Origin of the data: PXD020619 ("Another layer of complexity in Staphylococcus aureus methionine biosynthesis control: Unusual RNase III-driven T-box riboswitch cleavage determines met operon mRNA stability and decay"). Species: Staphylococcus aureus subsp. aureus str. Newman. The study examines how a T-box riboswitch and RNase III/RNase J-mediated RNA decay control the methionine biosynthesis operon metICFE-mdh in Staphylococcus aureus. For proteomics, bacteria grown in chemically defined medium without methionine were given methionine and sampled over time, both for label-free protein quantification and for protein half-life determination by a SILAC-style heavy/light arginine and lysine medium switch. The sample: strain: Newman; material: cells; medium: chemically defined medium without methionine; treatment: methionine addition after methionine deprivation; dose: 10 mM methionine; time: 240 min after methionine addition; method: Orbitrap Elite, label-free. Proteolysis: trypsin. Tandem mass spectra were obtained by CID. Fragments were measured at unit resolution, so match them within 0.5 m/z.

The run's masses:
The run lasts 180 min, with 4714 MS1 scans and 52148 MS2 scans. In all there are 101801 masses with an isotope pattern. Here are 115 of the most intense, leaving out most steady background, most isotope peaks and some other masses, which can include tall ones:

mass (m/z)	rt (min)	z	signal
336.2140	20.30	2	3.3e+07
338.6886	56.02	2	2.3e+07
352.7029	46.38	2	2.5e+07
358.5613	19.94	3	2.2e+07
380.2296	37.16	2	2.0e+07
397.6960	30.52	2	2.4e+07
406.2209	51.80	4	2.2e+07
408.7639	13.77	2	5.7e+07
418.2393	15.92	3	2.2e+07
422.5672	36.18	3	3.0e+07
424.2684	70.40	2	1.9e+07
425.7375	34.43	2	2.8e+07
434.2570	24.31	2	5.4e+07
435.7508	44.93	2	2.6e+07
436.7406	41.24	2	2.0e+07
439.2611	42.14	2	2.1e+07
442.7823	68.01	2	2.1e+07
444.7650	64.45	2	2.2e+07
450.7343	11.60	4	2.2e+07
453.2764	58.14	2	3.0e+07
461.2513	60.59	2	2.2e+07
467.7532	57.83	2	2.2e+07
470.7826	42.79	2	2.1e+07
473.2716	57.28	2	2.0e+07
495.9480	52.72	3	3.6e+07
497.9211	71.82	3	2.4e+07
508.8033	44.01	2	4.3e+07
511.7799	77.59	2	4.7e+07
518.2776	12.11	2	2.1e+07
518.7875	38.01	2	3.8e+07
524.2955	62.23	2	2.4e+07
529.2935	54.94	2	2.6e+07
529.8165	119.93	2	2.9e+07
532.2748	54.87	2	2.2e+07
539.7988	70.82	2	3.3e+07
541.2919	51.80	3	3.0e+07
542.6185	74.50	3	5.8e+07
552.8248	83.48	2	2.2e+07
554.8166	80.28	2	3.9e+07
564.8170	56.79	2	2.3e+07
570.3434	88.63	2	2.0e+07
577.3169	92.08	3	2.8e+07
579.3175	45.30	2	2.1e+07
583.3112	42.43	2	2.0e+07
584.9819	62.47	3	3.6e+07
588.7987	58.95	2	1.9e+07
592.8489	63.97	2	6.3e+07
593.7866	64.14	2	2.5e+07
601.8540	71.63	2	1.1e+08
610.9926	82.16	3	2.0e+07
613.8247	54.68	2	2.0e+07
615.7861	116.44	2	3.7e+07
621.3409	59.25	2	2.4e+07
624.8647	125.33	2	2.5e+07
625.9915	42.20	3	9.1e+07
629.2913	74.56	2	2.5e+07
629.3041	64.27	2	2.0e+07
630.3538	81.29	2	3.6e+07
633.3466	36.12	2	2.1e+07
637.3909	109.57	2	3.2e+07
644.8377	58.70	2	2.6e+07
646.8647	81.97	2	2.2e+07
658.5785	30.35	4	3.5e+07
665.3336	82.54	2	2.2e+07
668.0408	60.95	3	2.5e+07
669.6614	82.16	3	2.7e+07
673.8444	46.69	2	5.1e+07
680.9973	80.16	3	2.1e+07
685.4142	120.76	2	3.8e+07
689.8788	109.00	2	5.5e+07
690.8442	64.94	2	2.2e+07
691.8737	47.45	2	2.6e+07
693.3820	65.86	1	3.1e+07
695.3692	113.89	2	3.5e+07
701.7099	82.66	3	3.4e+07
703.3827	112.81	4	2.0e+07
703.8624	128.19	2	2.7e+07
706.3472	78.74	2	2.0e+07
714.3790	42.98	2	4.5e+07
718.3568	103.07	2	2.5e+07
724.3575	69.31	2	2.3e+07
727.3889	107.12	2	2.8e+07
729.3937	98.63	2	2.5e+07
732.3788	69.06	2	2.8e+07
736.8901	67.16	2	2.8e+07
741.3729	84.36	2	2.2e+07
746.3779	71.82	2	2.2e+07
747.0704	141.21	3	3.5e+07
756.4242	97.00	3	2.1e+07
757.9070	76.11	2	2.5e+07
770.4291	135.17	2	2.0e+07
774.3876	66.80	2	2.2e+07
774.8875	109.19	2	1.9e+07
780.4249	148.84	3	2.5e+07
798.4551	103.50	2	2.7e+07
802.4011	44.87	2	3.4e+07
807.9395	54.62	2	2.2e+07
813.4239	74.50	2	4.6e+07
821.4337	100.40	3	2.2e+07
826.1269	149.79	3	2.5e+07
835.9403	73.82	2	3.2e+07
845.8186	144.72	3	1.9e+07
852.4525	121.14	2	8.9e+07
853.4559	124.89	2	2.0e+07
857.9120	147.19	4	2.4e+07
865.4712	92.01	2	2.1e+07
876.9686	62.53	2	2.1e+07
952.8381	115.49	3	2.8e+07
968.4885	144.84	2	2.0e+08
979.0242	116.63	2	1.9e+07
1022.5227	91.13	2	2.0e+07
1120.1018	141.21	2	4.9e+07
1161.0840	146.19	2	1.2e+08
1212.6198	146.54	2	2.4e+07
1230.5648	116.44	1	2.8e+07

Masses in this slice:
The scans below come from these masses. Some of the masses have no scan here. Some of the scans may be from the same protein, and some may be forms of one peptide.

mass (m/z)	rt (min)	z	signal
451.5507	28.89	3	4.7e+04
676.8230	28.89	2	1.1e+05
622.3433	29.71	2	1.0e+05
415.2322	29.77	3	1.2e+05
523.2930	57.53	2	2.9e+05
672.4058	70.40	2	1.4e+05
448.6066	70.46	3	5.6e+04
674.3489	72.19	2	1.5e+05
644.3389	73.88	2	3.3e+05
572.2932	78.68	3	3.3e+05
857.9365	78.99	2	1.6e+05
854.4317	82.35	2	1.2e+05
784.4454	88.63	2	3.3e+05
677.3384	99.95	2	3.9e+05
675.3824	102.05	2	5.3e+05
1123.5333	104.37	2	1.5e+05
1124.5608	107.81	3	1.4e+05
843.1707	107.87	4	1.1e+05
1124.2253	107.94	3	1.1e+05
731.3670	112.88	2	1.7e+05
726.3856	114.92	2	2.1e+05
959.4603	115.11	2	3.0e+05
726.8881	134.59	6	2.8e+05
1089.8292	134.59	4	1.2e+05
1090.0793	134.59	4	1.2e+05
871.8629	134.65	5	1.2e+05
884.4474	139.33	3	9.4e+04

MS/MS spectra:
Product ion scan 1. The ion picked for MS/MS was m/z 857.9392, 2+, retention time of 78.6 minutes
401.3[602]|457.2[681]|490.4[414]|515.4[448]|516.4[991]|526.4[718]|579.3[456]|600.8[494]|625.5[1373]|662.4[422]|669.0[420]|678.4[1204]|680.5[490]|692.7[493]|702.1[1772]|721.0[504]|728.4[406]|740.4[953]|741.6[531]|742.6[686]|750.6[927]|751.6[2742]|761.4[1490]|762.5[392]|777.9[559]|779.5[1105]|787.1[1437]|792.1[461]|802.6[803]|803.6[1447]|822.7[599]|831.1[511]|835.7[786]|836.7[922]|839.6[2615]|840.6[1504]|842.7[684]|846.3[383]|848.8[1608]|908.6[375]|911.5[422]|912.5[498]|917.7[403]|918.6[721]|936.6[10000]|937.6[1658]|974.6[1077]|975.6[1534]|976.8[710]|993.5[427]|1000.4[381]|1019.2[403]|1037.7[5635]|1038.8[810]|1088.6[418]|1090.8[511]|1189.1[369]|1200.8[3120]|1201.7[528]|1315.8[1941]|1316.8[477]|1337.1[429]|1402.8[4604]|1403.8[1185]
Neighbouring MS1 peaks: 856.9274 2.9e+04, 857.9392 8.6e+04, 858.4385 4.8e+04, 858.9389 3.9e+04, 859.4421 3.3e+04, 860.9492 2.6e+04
What it could be:
1) AAAVSDYTPVDVLEHK - very high
From: Coenzyme A biosynthesis bifunctional protein CoaBC (coaBC, A0A0H3KCD1)
Fragment ions:
mz,ion
526.4,y4
625.5,y5
740.4,y6
839.6,y7
936.6,y8
1037.7,y9
1200.8,y10
1315.8,y11
1402.8,y12
702.1,y12++
751.6,y13++
787.1,y14++
515.4,b6
678.4,b7
779.5,b8
975.6,b10
918.6,y8-H2O
761.4,b8-H2O
848.8,p-H2O++
762.5,b8-H2O isotope
840.6,y7 isotope
937.6,y8 isotope
1038.8,y9 isotope
1201.7,y10 isotope
1316.8,y11 isotope
1403.8,y12 isotope

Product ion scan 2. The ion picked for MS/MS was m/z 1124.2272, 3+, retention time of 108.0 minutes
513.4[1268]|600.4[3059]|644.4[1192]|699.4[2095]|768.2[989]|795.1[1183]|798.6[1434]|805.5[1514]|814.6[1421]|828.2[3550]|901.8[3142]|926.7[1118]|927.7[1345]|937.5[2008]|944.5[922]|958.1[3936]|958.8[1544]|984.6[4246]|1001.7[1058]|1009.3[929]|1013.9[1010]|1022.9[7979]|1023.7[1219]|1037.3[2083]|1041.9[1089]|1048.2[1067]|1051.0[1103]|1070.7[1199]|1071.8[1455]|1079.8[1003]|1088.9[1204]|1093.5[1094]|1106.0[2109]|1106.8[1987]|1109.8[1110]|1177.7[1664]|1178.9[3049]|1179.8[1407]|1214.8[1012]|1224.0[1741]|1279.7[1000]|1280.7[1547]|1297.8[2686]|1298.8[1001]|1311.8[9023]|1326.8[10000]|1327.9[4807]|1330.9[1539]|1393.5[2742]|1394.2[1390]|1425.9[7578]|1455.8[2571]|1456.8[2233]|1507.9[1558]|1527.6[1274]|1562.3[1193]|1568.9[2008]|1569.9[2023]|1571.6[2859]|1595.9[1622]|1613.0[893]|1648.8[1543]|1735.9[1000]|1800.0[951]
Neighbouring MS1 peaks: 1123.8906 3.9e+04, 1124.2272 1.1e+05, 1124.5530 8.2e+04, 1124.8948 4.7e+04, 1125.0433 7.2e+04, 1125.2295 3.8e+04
What it could be:
1) TQQNINILKEDGYHFIEPGSGFLAC(+57.02)GYVAK at M+1 - moderate
2) TQQNIN(+0.98)ILKEDGYHFIEPGSGFLAC(+57.02)GYVAK - very low
3) TQQN(+0.98)INILKEDGYHFIEPGSGFLAC(+57.02)GYVAK - very low
From: Coenzyme A biosynthesis bifunctional protein CoaBC (coaBC, A0A0H3KCD1)
Fragment ions (first sequence):
mz,ion
1326.8,y13
1455.8,y14
1568.9,y15
1037.3,y19++
1393.5,y25++
699.4,b6
1297.8,b11
828.2,b14++
901.8,b15++
958.1,b16++
1022.9,b17++
1527.6,b27++
1280.7,b11-NH3
1279.7,y23++ or b11-H2O
1298.8,b11 isotope
1327.9,y13 isotope
1456.8,y14 isotope
1569.9,y15 isotope

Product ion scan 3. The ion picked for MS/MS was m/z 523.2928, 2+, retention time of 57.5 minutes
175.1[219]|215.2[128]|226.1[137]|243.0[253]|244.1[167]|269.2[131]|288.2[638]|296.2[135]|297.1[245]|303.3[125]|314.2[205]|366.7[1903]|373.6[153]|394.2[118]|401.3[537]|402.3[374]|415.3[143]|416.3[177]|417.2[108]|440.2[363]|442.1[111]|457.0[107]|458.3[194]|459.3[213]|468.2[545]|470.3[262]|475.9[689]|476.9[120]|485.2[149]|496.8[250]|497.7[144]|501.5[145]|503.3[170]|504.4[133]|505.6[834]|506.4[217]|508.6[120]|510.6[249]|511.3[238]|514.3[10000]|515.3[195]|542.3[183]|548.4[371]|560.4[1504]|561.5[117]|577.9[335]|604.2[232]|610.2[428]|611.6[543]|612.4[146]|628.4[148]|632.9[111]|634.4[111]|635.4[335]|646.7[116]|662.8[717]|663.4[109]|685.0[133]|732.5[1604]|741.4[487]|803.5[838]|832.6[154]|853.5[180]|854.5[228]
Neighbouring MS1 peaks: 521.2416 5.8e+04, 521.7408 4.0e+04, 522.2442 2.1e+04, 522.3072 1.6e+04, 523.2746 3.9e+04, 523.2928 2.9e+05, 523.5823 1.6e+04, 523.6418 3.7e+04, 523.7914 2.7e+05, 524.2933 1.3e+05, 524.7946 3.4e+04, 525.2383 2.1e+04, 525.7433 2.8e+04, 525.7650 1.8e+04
What it could be:
1) QNAPSFIIR - very high
From: Capsular polysaccharide biosynthesis protein CapI (capI, A0A0H3KA17)
Fragment ions:
mz,ion
175.1,y1
288.2,y2
401.3,y3
548.4,y4
635.4,y5
732.5,y6
366.7,y6++
803.5,y7
459.3,y8++
243.0,b2
314.2,b3
297.1,b3-NH3
741.4,b7-NH3
854.5,b8-NH3
470.3,a5
514.3,p-H2O++

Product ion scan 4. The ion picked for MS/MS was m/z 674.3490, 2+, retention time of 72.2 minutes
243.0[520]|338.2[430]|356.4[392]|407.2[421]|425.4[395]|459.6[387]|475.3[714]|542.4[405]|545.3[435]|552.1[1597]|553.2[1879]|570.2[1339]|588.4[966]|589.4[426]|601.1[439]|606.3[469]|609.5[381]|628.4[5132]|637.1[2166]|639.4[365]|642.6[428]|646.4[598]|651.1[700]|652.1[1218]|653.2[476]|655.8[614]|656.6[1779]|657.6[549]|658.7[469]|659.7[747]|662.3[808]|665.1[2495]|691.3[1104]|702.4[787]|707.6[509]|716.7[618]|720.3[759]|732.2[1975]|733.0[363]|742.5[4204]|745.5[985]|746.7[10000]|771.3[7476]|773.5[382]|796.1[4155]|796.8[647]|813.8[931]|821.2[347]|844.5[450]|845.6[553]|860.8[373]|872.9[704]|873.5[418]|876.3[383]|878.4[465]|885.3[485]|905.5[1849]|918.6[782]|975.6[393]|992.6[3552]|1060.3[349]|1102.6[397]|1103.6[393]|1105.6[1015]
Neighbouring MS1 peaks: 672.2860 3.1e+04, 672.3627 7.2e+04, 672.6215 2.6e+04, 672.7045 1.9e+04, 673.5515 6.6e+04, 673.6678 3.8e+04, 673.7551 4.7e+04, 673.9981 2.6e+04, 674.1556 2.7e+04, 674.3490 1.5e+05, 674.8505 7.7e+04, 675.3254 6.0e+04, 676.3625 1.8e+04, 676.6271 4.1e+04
What it could be:
1) ELISYNPENIR - very high
From: Capsular polysaccharide biosynthesis protein CapI (capI, A0A0H3KA17)
Fragment ions:
mz,ion
628.4,y5
742.5,y6
905.5,y7
992.6,y8
1105.6,y9
553.2,y9++
356.4,b3
606.3,b5
720.3,b6
975.6,y8-NH3
338.2,b3-H2O
425.4,b4-H2O
588.4,b5-H2O
702.4,b6-H2O
589.4,b5-H2O isotope

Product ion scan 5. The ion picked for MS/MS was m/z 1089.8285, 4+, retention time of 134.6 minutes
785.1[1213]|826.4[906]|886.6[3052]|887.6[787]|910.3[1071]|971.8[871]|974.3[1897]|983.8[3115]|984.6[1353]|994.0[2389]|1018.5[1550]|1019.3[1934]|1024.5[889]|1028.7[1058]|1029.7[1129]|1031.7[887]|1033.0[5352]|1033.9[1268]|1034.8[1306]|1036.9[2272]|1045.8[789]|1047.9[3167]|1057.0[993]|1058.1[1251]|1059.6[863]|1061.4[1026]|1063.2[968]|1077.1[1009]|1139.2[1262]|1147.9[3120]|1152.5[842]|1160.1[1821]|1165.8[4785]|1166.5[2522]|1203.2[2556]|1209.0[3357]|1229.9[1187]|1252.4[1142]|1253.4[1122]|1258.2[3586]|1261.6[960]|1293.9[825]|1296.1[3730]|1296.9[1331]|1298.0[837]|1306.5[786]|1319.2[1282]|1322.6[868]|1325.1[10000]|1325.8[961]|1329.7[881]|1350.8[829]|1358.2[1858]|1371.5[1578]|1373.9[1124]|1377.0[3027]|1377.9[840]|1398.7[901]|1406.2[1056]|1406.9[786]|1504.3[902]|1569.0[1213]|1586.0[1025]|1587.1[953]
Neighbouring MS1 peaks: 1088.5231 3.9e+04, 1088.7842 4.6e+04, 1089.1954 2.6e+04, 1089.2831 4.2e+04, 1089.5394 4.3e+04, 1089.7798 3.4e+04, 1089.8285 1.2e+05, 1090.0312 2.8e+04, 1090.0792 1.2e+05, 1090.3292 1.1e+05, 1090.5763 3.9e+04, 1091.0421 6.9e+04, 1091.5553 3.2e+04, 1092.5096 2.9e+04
What it could be:
1) NIGVSNFEPEHLEALLAQVSIKPVINQVEYHPYLTQHK at M+1 - low
2) NIGVSNFEPEHLEALLAQVSIKPVINQVEYHPYLTQ(+0.98)HK - very low
3) NIGVSNFEPEHLEALLAQVSIKPVIN(+0.98)QVEYHPYLTQHK - very low
4) N(+0.98)IGVSNFEPEHLEALLAQVSIKPVINQVEYHPYLTQHK - very low
From: Oxidoreductase (NWMN_1678, A0A0H3KH77), if the peptide is right
Fragment ions (first sequence):
mz,ion
886.6,y7
983.8,y16++
1047.9,y17++
1147.9,y19++
1165.8,y30+++
1209.0,y31+++
1325.1,y34+++
1377.0,y36+++
1031.7,b19++
1293.9,b24++
887.6,y7 isotope

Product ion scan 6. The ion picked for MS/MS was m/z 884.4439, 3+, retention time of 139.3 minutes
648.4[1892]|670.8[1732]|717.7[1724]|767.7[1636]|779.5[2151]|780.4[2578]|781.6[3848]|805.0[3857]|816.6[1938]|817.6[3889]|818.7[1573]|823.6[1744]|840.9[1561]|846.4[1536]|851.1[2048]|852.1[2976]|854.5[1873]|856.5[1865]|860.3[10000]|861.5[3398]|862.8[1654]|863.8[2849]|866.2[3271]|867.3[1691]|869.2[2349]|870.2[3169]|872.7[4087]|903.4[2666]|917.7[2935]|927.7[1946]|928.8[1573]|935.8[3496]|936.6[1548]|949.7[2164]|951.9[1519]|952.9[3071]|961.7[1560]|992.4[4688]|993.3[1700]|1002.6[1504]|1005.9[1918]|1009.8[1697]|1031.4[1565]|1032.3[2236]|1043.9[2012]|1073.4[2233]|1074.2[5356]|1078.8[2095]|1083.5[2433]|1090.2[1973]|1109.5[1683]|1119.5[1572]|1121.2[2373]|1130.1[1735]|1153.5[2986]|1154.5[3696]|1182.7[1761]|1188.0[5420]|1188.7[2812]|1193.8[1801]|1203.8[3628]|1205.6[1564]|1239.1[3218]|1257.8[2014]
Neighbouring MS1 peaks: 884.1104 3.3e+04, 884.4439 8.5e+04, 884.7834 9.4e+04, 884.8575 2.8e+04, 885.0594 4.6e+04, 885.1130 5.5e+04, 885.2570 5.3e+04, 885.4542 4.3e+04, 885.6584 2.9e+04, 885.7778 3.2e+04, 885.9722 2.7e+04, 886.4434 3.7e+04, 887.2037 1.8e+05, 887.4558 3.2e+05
What it could be:
1) YLDLYLVHWPGTN(+0.98)EAVMVDTWK - low
2) YLDLYLVHWPGTNEAVMVDTWK at M+1 - low
From: Oxidoreductase (NWMN_1678, A0A0H3KH77)
Fragment ions (first sequence):
mz,ion
779.5,y6
949.7,y8
817.6,y14++
935.8,y16++
992.4,y17++
1074.2,y18++
1188.0,y20++
781.6,b6
1203.8,b9
852.1,b14++
1002.6,b17++
1109.5,b19++

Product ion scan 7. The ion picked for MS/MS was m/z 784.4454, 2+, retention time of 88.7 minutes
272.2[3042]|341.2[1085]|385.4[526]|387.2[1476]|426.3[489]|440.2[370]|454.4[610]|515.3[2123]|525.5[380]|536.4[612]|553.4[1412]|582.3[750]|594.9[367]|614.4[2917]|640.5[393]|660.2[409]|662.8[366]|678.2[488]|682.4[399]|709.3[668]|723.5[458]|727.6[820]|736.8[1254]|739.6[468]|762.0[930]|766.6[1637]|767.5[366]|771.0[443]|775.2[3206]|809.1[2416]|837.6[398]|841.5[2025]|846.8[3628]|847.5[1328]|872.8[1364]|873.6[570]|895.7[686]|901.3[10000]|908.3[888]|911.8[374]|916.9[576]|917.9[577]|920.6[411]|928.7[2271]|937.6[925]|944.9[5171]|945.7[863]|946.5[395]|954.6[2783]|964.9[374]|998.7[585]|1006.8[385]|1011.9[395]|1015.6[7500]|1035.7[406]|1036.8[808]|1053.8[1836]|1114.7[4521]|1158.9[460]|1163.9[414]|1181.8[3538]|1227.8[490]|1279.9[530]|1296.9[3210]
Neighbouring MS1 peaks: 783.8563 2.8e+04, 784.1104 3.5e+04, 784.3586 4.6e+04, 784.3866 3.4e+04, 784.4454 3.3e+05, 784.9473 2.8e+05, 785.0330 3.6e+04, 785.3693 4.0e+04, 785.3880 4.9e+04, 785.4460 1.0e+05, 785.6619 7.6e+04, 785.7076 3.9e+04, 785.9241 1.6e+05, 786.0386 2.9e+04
What it could be:
1) ILNIVSSNIVQDPR - very high
From: Capsular polysaccharide biosynthesis protein CapI (capI, A0A0H3KA17)
Fragment ions:
mz,ion
272.2,y2
387.2,y3
515.3,y4
614.4,y5
928.7,y8
1015.6,y9
1114.7,y10
1227.8,y11
341.2,b3
454.4,b4
553.4,b5
640.5,b6
954.6,b9
1053.8,b10
1181.8,b11
1296.9,b12
998.7,y9-NH3
536.4,b5-NH3
937.6,b9-NH3
1035.7,b10-H2O
1036.8,b10-NH3
1163.9,b11-H2O
1279.9,b12-NH3
426.3,a4
525.5,a5
727.6,b7 or y6
841.5,y7 or b8
775.2,p-H2O++

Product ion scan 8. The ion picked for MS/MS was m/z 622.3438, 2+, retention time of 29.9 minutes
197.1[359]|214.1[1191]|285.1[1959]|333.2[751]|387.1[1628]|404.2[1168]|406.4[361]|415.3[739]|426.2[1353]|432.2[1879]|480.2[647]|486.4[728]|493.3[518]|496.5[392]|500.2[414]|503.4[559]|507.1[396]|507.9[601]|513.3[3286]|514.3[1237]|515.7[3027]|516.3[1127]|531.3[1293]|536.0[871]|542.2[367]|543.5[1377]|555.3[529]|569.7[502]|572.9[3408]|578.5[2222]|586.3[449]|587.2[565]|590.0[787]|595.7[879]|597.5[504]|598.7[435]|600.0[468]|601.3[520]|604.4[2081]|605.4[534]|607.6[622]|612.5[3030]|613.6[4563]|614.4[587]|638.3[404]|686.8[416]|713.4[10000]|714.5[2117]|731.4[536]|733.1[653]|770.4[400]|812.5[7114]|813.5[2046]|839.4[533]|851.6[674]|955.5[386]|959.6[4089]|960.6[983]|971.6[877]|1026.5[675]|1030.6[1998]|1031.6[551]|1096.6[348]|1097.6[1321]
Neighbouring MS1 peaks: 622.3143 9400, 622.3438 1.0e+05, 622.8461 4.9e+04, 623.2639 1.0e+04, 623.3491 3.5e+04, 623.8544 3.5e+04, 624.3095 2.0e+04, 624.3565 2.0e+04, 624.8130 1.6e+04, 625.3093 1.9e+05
What it could be:
1) VNAFVTVSHAAK - very high
From: Capsular polysaccharide biosynthesis protein CapI (capI, A0A0H3KA17)
Fragment ions:
mz,ion
426.2,y4
513.3,y5
612.5,y6
713.4,y7
812.5,y8
959.6,y9
480.2,y9++
1030.6,y10
515.7,y10++
572.9,y11++
214.1,b2
285.1,b3
432.2,b4
531.3,b5
731.4,b7
955.5,b9
1026.5,b10
1097.6,b11
197.1,b2-NH3
415.3,b4-NH3
404.2,a4
503.4,a5
613.6,p-H2O++
714.5,y7 isotope
813.5,y8 isotope
960.6,y9 isotope
1031.6,y10 isotope

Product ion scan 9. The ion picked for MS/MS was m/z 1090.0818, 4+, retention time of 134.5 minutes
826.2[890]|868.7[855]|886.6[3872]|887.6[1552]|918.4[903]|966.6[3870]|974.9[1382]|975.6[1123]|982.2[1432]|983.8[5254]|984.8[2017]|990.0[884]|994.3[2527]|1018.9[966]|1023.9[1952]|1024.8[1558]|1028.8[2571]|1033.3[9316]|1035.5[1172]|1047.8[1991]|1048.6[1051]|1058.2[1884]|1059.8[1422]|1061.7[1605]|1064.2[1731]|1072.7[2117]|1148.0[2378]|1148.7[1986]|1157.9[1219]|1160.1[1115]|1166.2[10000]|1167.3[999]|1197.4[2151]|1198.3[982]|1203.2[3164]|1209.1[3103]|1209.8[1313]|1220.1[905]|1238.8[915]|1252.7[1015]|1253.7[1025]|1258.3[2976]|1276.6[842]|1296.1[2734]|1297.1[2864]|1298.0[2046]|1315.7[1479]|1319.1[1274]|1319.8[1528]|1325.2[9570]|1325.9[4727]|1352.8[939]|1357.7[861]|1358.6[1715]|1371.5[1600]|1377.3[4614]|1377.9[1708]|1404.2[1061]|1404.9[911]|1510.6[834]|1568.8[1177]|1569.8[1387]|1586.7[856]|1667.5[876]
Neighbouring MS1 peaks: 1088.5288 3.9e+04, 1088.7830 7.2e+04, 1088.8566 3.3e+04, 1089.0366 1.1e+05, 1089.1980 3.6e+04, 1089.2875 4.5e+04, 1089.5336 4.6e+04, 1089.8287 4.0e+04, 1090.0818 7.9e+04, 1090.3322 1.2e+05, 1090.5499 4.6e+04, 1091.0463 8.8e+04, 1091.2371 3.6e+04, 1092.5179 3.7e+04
What it could be:
1) NIGVSNFEPEHLEALLAQVSIKPVINQVEYHPYLTQHK at M+2 - low
2) NIGVSNFEPEHLEALLAQVSIKPVIN(+0.98)QVEYHPYLTQHK at M+1 - very low
3) N(+0.98)IGVSNFEPEHLEALLAQVSIKPVINQVEYHPYLTQHK at M+1 - very low
4) NIGVSN(+0.98)FEPEHLEALLAQVSIKPVINQVEYHPYLTQHK at M+1 - very low
From: Oxidoreductase (NWMN_1678, A0A0H3KH77)
Fragment ions (first sequence):
mz,ion
886.6,y7
1315.7,y10
983.8,y16++
1047.8,y17++
1148.0,y19++
1197.4,y20++
1297.1,y22++
1209.1,y31+++
1325.2,y34+++
826.2,b15++
982.2,b18++
887.6,y7 isotope

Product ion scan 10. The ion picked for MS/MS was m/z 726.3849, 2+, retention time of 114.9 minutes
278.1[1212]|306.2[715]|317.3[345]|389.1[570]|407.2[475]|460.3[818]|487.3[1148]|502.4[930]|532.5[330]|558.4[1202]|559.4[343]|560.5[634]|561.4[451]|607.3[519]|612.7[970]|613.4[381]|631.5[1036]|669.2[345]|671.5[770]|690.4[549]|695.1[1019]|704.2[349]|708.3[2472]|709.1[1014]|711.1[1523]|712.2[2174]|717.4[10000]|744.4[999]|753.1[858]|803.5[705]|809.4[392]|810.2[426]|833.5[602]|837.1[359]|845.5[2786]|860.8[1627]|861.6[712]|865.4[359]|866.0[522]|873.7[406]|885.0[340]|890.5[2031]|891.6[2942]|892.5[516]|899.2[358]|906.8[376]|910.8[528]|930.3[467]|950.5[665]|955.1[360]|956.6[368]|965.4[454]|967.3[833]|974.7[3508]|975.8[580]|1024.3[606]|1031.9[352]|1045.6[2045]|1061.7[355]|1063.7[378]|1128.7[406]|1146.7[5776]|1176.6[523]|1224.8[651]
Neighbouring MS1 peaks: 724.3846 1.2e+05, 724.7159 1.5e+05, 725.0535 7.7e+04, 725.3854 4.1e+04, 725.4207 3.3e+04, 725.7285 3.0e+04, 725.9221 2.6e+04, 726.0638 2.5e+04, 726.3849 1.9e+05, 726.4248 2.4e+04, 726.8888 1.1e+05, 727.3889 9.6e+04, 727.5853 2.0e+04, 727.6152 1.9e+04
What it could be:
1) (+57.02)-TFTAETLELLEK - low
From: Uncharacterized protein (ACR79_02820, W8U6A7), if the peptide is right
Fragment ions:
mz,ion
502.4,y4
631.5,y5
744.4,y6
845.5,y7
974.7,y8
1146.7,y10
306.2,b2
407.2,b3
607.3,b5
708.3,b6
950.5,b8
1063.7,b9
1176.6,b10
613.4,y5-H2O
956.6,y8-H2O
1128.7,y10-H2O
460.3,b4-H2O
690.4,b6-H2O
803.5,b7-H2O
278.1,a2
1045.6,y9 or b9-H2O
717.4,p-H2O++
975.8,y8 isotope

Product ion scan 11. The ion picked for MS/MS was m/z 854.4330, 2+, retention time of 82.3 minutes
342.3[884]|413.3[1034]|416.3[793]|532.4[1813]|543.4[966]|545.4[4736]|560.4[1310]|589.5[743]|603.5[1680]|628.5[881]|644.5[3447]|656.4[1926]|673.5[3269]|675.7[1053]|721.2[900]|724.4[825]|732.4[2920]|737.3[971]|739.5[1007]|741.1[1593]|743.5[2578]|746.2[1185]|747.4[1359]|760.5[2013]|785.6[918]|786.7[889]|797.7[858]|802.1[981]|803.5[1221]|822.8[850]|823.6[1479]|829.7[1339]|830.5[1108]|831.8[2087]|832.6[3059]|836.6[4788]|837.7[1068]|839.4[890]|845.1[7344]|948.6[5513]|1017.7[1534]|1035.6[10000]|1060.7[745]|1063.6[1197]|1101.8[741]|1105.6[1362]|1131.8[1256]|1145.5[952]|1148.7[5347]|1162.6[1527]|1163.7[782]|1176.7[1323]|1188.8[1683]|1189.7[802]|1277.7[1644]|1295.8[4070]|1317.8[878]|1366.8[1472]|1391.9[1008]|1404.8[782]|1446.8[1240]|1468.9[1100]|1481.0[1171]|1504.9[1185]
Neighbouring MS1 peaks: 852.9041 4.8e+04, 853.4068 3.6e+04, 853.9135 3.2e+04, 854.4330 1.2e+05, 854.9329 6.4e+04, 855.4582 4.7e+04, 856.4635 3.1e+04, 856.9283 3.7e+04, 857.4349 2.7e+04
What it could be: no peptide assigned

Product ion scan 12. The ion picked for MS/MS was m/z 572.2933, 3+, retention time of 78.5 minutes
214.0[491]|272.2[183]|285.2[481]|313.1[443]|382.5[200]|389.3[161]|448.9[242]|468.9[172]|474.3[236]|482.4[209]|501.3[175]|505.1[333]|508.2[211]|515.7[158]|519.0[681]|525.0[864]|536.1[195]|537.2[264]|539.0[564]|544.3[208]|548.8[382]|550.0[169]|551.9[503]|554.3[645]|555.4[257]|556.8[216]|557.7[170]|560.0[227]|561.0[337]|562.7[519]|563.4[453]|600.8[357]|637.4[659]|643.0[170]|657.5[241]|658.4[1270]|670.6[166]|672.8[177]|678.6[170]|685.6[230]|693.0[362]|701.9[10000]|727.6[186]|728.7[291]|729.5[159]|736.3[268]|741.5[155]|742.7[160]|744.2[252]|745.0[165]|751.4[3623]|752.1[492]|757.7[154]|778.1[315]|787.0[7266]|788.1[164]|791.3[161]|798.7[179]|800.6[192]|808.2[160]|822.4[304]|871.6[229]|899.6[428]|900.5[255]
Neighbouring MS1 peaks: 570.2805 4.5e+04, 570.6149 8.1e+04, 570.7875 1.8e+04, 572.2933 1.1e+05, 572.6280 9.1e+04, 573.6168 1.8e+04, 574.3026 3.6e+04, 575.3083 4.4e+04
Same neutral mass as scan 1, at another charge and at about the same time. Recurring here: scan 1's y12++, y13++ and y14++.
What it could be:
1) AAAVSDYTPVDVLEHK - very high
From: Coenzyme A biosynthesis bifunctional protein CoaBC (coaBC, A0A0H3KCD1)
Fragment ions:
mz,ion
600.8,y10++
658.4,y11++
701.9,y12++
751.4,y13++
787.0,y14++
525.0,y14+++
214.0,b3

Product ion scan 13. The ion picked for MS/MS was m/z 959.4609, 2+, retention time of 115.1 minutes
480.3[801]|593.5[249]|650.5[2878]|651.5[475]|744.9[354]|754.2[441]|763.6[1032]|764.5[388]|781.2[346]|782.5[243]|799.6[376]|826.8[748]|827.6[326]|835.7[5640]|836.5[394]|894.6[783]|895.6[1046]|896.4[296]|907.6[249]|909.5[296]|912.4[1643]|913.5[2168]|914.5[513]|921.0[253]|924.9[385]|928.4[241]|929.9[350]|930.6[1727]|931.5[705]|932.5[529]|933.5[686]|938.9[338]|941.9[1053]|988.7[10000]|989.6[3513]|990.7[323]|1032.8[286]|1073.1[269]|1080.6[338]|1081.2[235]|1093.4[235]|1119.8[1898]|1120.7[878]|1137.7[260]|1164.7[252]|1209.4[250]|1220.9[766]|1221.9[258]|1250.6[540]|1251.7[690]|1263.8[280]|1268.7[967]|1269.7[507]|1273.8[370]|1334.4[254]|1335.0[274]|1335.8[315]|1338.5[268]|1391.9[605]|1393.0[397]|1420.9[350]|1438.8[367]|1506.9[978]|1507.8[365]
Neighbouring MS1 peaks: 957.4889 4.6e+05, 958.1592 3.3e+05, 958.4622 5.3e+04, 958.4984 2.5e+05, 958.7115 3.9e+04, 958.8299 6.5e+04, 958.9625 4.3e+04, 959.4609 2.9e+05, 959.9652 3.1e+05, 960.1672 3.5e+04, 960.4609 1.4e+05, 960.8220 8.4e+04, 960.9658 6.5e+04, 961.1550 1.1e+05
What it could be:
1) TFYN(+0.98)GNTMPQIGLGTFR - high
2) TFYNGN(+0.98)TMPQIGLGTFR - very low
From: Oxidoreductase (NWMN_1678, A0A0H3KH77)
Fragment ions (first sequence):
mz,ion
480.3,y4
593.5,y5
650.5,y6
763.6,y7
988.7,y9
1119.8,y10
1220.9,y11
1391.9,y13
1506.9,y14
835.7,y15++
799.6,b7
930.6,b8
1268.7,b11
1438.8,b13
782.5,b7-NH3
912.4,b8-H2O
913.5,b8-NH3
1250.6,b11-H2O
1420.9,b13-H2O
651.5,y6 isotope
764.5,y7 isotope
914.5,b8-NH3 isotope
931.5,b8 isotope
989.6,y9 isotope
1120.7,y10 isotope
1221.9,y11 isotope
1269.7,b11 isotope
1393.0,y13 isotope
1507.8,y14 isotope

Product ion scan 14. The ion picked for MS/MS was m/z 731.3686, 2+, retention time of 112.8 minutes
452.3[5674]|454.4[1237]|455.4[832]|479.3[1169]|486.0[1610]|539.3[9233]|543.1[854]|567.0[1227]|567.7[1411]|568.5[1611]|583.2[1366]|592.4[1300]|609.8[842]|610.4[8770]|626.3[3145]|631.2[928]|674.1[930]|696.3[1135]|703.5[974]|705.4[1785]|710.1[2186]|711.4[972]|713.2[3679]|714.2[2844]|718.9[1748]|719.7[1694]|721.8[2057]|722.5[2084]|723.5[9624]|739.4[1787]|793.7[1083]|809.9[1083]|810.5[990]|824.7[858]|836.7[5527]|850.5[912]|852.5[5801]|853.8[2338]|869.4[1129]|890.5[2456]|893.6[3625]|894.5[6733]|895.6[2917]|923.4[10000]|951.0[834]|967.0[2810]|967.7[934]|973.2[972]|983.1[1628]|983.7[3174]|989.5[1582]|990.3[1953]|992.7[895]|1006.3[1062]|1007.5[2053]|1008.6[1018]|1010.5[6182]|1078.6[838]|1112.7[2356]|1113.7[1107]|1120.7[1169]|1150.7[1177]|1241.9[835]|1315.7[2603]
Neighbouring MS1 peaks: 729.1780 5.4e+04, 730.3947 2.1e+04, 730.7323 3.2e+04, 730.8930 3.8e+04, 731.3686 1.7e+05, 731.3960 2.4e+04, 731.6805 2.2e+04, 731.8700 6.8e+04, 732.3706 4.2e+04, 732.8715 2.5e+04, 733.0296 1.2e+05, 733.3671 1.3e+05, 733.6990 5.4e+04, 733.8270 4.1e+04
What it could be:
1) GYEEFIIASSAFK - very high
From: Capsular polysaccharide biosynthesis protein CapI (capI, A0A0H3KA17)
Fragment ions:
mz,ion
452.3,y4
539.3,y5
610.4,y6
723.5,y7
836.7,y8
983.7,y9
1112.7,y10
479.3,b4
626.3,b5
739.4,b6
852.5,b7
923.4,b8
1010.5,b9
1315.7,b12
711.4,a6
722.5,p-H2O++
1113.7,y10 isotope

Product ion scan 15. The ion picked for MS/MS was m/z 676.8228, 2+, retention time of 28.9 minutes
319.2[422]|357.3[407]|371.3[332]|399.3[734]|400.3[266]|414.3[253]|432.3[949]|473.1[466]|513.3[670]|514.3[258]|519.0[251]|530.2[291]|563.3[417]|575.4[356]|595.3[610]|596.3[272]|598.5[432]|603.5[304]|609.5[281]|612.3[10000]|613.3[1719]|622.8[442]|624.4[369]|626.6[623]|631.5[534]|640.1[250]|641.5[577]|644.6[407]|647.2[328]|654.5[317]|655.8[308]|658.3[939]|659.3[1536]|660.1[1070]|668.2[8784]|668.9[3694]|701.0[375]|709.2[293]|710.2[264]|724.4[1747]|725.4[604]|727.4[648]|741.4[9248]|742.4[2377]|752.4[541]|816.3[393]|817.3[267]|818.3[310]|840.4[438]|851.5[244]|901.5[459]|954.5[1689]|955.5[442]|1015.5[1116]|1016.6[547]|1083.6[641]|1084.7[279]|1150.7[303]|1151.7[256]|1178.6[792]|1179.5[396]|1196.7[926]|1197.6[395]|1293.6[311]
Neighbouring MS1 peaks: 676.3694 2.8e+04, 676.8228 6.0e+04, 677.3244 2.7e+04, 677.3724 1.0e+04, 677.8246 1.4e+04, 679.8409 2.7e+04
What it could be:
1) RLENLDC(+57.02)NYR - very high
From: Capsular polysaccharide biosynthesis protein CapI (capI, A0A0H3KA17)
Fragment ions:
mz,ion
612.3,y4
727.4,y5
840.4,y6
954.5,y7
1083.6,y8
1196.7,y9
399.3,b3
513.3,b4
626.6,b5
741.4,b6
901.5,b7
1015.5,b8
595.3,y4-NH3
724.4,b6-NH3
371.3,a3
598.5,a5
668.2,p-H2O++
400.3,b3 isotope
514.3,b4 isotope
596.3,y4-NH3 isotope
613.3,y4 isotope
725.4,b6-NH3 isotope
742.4,b6 isotope
955.5,y7 isotope
1016.6,b8 isotope
1084.7,y8 isotope
1197.6,y9 isotope

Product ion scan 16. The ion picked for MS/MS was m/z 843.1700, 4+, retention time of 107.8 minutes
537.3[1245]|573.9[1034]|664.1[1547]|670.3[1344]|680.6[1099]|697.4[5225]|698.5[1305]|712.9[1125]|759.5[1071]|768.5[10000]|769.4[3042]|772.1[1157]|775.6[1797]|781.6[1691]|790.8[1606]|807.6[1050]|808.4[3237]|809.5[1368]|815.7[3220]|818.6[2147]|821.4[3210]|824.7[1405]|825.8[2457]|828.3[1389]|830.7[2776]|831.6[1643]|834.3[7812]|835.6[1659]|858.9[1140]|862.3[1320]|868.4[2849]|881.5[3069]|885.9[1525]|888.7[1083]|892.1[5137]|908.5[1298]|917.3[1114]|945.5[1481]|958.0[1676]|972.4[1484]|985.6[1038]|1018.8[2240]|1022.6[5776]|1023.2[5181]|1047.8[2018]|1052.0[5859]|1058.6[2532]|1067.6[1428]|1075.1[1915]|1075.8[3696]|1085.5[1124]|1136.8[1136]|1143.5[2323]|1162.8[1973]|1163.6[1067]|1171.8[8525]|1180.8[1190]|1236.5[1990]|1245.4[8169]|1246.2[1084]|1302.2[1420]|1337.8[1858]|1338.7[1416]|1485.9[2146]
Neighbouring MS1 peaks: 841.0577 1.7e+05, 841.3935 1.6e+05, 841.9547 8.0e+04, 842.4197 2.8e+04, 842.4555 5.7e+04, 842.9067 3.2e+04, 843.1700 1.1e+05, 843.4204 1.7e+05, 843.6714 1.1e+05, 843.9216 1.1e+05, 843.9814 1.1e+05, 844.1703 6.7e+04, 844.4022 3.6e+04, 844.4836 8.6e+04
What it could be:
1) TQQNINILKEDGYHFIEPGSGFLAC(+57.02)GYVAK - very high
From: Coenzyme A biosynthesis bifunctional protein CoaBC (coaBC, A0A0H3KCD1)
Fragment ions:
mz,ion
537.3,y5
697.4,y6
768.5,y7
881.5,y8
1085.5,y10
664.1,y13++
858.9,y16++
1047.8,y28+++
759.5,b13++
828.3,b14++
958.0,b16++
1022.6,b17++
1143.5,b20++
1171.8,b21++
781.6,b21+++
1245.4,b22++
830.7,b22+++
868.4,b23+++
892.1,b24+++
945.5,b25+++
1018.8,b27+++
1052.0,b28+++
1067.6,y10-H2O
908.5,b8-NH3
1162.8,b21-H2O++
698.5,y6 isotope
769.4,y7 isotope

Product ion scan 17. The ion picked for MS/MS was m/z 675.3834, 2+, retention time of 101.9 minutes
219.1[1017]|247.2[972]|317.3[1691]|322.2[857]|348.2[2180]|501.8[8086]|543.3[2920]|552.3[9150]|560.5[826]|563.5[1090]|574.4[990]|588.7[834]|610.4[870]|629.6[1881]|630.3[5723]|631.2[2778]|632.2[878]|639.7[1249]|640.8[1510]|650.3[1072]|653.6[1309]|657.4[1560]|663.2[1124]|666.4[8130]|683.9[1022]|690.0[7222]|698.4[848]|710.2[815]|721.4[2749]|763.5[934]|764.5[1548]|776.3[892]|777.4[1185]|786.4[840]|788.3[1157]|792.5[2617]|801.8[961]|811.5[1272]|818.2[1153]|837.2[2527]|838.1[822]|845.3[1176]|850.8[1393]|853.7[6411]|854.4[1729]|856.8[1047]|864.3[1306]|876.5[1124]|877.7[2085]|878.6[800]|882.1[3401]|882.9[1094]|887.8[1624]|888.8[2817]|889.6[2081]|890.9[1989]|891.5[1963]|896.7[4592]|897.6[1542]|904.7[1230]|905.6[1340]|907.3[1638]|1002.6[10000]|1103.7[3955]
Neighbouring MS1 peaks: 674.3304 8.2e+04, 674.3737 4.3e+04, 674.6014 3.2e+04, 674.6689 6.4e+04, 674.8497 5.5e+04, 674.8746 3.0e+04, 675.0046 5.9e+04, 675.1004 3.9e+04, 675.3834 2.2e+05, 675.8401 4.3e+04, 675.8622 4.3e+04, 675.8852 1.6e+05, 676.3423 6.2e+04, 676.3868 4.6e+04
What it could be:
1) FVTPLAFQAISR - very high
From: Coenzyme A biosynthesis bifunctional protein CoaBC (coaBC, A0A0H3KCD1)
Fragment ions:
mz,ion
574.4,y5
721.4,y6
792.5,y7
905.6,y8
1002.6,y9
501.8,y9++
1103.7,y10
552.3,y10++
247.2,b2
348.2,b3
219.1,a2
666.4,p-H2O++

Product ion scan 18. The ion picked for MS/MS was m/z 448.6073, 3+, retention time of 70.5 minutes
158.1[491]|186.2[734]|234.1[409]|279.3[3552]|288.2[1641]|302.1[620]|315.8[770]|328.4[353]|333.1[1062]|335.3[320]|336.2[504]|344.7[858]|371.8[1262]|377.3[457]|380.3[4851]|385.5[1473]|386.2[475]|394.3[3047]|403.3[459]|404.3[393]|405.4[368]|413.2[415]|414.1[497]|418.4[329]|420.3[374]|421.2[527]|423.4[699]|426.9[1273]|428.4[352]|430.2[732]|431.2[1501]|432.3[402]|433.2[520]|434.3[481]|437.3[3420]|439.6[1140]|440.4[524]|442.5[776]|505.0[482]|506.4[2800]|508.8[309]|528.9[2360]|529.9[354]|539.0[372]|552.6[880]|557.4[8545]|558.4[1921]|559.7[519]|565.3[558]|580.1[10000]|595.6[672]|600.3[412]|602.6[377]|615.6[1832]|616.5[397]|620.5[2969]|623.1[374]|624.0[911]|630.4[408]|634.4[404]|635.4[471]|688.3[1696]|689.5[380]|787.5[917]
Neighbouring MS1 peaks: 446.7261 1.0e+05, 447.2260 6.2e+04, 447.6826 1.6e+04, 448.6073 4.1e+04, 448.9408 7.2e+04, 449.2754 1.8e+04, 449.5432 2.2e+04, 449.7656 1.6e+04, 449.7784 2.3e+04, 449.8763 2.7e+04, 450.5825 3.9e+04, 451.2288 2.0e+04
What it could be:
1) NAFINKVPLISK - very high
From: Capsular polysaccharide biosynthesis protein CapI (capI, A0A0H3KA17)
Fragment ions:
mz,ion
234.1,y2
557.4,y5
279.3,y5++
506.4,y9++
580.1,y10++
615.6,y11++
186.2,b2
333.1,b3
688.3,b6
344.7,b6++
787.5,b7
394.3,b7++
158.1,a2
558.4,y5 isotope
689.5,b6 isotope

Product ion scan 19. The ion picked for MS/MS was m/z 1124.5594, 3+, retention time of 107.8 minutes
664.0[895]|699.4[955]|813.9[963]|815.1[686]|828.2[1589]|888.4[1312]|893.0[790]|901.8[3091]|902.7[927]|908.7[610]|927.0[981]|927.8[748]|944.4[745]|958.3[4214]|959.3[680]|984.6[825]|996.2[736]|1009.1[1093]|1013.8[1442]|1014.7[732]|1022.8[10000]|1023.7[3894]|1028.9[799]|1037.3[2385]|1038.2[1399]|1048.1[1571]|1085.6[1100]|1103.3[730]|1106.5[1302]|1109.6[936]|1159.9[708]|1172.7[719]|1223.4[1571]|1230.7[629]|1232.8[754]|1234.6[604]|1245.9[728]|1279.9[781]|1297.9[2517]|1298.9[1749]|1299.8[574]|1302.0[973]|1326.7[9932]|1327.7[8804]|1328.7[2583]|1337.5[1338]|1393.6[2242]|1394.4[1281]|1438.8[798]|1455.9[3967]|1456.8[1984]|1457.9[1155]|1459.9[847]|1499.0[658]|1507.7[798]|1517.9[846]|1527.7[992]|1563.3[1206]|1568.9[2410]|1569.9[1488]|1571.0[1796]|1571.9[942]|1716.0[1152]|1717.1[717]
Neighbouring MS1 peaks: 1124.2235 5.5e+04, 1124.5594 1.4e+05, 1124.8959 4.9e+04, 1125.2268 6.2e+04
What it could be:
1) TQQNIN(+0.98)ILKEDGYHFIEPGSGFLAC(+57.02)GYVAK at M+1 - low
2) TQQNINILKEDGYHFIEPGSGFLAC(+57.02)GYVAK at M+2 - very low
3) TQQN(+0.98)INILKEDGYHFIEPGSGFLAC(+57.02)GYVAK at M+1 - very low
From: Coenzyme A biosynthesis bifunctional protein CoaBC (coaBC, A0A0H3KCD1)
Fragment ions (first sequence):
mz,ion
1085.6,y10
1172.7,y11
1326.7,y13
664.0,y13++
1455.9,y14
1568.9,y15
1716.0,y16
927.0,y17++
1037.3,y19++
1223.4,y22++
1279.9,y23++
1393.6,y25++
1507.7,y27++
1048.1,y28+++
901.8,b15++
958.3,b16++
1022.8,b17++
1245.9,b22++
1527.7,b27++
1438.8,y14-NH3
908.7,b8-H2O
893.0,b15-H2O++
1327.7,y13 isotope
1456.8,y14 isotope
1569.9,y15 isotope
1717.1,y16 isotope

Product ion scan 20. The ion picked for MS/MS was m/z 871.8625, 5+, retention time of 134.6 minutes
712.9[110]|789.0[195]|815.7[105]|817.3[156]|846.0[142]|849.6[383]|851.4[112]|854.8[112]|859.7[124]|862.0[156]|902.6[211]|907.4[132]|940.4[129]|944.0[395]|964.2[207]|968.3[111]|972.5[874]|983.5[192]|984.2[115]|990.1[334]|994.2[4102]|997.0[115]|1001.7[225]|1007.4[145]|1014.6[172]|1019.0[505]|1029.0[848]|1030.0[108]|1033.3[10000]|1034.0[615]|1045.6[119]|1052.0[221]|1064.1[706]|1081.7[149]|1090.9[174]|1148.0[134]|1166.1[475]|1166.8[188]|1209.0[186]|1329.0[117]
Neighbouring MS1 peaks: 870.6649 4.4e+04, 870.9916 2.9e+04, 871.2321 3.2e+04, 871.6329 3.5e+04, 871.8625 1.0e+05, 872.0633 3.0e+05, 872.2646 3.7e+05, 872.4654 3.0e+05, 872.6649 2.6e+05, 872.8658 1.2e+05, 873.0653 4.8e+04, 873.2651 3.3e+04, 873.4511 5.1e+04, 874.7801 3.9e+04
What it could be:
1) NIGVSNFEPEHLEALLAQVSIKPVINQVEYHPYLTQHK - high
From: Oxidoreductase (NWMN_1678, A0A0H3KH77)
Fragment ions:
mz,ion
902.6,y23+++
964.2,y25+++

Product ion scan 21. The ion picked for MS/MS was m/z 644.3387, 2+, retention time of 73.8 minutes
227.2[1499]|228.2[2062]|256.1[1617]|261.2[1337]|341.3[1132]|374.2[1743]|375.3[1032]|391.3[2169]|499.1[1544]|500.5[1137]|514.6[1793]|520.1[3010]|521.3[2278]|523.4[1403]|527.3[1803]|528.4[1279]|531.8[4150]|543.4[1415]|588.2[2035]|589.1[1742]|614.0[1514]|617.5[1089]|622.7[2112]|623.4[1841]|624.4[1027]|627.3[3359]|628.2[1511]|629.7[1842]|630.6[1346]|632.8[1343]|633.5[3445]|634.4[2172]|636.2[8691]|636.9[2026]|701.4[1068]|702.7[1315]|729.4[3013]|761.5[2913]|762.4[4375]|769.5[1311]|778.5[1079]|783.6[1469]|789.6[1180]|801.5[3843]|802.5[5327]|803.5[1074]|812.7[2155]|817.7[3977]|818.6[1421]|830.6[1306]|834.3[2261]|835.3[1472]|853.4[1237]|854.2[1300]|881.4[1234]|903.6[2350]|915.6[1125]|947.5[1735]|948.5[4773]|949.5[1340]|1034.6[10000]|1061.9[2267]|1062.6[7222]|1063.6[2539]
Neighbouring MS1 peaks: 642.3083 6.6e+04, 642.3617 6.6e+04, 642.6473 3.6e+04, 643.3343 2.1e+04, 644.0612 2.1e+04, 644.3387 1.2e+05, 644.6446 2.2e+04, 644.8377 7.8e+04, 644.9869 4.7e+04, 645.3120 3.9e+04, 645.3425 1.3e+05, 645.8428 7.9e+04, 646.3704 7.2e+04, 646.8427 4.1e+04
What it could be:
1) ILNWQIESER - very high
From: Capsular polysaccharide biosynthesis protein CapI (capI, A0A0H3KA17)
Fragment ions:
mz,ion
391.3,y3
520.1,y4
633.5,y5
761.5,y6
947.5,y7
588.2,y9++
227.2,b2
341.3,b3
527.3,b4

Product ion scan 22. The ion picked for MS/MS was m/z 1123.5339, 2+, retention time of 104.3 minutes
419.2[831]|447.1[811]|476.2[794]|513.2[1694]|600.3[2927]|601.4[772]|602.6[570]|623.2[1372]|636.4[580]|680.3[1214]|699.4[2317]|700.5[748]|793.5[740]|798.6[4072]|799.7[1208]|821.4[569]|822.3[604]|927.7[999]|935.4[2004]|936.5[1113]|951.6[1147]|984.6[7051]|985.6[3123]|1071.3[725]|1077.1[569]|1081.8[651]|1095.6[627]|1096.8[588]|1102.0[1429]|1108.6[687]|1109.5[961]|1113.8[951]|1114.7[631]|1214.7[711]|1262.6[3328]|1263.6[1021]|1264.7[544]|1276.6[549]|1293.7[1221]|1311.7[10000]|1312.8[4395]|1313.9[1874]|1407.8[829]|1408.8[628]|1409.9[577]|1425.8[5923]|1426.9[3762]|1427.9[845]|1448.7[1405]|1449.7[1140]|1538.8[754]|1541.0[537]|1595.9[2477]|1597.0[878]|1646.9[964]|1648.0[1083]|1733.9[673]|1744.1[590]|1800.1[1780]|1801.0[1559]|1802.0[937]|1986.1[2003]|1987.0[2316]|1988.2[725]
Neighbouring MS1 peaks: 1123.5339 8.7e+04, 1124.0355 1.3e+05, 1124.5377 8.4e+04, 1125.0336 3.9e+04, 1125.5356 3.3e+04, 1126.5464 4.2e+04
What it could be: none found

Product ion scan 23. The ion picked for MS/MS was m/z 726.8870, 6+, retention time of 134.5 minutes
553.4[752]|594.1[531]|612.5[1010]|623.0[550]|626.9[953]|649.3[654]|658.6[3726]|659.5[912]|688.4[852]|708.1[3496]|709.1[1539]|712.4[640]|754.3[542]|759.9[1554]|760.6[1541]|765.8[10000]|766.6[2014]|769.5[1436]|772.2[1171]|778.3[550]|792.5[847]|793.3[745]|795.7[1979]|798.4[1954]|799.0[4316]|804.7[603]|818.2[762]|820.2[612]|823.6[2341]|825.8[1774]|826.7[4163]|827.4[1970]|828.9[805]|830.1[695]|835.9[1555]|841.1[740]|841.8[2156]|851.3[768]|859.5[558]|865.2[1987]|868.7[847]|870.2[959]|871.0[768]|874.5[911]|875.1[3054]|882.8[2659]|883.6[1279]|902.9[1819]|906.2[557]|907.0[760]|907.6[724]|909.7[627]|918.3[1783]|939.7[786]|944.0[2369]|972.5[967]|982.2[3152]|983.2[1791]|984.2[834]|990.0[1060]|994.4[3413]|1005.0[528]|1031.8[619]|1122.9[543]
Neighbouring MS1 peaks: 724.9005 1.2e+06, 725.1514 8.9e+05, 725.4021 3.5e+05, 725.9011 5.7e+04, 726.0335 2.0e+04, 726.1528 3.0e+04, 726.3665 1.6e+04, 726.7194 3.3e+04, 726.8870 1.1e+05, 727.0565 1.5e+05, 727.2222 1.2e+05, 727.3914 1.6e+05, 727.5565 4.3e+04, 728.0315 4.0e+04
What it could be:
1) NIGVSNFEPEHLEALLAQVSIKPVINQVEYHPYLTQHK at M+1 - moderate
From: Oxidoreductase (NWMN_1678, A0A0H3KH77), if the peptide is right
Fragment ions:
mz,ion
658.6,y10++
708.1,y11++
765.8,y19+++
769.5,b14++
882.8,b16++
918.3,b17++
982.2,b18++
1031.8,b19++

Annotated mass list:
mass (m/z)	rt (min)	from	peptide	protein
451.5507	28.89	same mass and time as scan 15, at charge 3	RLENLDC(+57.02)NYR	capI
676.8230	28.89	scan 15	RLENLDC(+57.02)NYR	capI
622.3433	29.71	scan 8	VNAFVTVSHAAK	capI
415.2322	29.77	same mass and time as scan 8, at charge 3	VNAFVTVSHAAK	capI
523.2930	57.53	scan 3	QNAPSFIIR	capI
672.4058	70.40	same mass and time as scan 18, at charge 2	NAFINKVPLISK	capI
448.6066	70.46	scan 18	NAFINKVPLISK	capI
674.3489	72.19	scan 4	ELISYNPENIR	capI
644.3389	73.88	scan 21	ILNWQIESER	capI
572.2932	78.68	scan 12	AAAVSDYTPVDVLEHK	coaBC
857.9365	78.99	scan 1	AAAVSDYTPVDVLEHK	coaBC
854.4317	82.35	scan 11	no label	-
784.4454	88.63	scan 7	ILNIVSSNIVQDPR	capI
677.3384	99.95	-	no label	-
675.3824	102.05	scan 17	FVTPLAFQAISR	coaBC
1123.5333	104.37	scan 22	no label	-
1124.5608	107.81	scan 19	TQQNIN(+0.98)ILKEDGYHFIEPGSGFLAC(+57.02)GYVAK at M+1 (uncertain)	coaBC
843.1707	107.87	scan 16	TQQNINILKEDGYHFIEPGSGFLAC(+57.02)GYVAK	coaBC
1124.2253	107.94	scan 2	TQQNINILKEDGYHFIEPGSGFLAC(+57.02)GYVAK at M+1 (uncertain)	coaBC
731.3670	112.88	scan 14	GYEEFIIASSAFK	capI
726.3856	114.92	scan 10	(+57.02)-TFTAETLELLEK (uncertain)	Uncharacterized protein (W8U6A7), if the peptide is right
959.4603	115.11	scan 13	TFYN(+0.98)GNTMPQIGLGTFR (site uncertain)	Oxidoreductase (A0A0H3KH77)
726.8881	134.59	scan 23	NIGVSNFEPEHLEALLAQVSIKPVINQVEYHPYLTQHK at M+1 (uncertain)	Oxidoreductase (A0A0H3KH77), if the peptide is right
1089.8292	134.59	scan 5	NIGVSNFEPEHLEALLAQVSIKPVINQVEYHPYLTQHK at M+1 (uncertain)	Oxidoreductase (A0A0H3KH77), if the peptide is right
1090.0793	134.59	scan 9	NIGVSNFEPEHLEALLAQVSIKPVINQVEYHPYLTQHK at M+2 (uncertain)	Oxidoreductase (A0A0H3KH77)
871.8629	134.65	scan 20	NIGVSNFEPEHLEALLAQVSIKPVINQVEYHPYLTQHK	Oxidoreductase (A0A0H3KH77)
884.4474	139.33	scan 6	YLDLYLVHWPGTN(+0.98)EAVMVDTWK (uncertain)	Oxidoreductase (A0A0H3KH77)

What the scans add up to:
- Scans 1, 2, 12, 16, 17 and 19: 3 peptides of Coenzyme A biosynthesis bifunctional protein CoaBC (coaBC, A0A0H3KCD1). These scans cover residues 42-53, 130-159 and 275-290 of its 399 residues.
- Scans 3, 4, 7, 8, 14, 15, 18 and 21: 8 peptides of Capsular polysaccharide biosynthesis protein CapI (capI, A0A0H3KA17). These scans cover residues 3-16, 45-54, 123-134, 148-159, 206-227, 238-248 and 353-362 of its 369 residues.
- Scans 6, 9, 13 and 20: 3 peptides of Oxidoreductase (NWMN_1678, A0A0H3KH77). These scans cover residues 5-21, 104-125 and 138-175 of its 277 residues. Scans 5 and 23 may belong here too.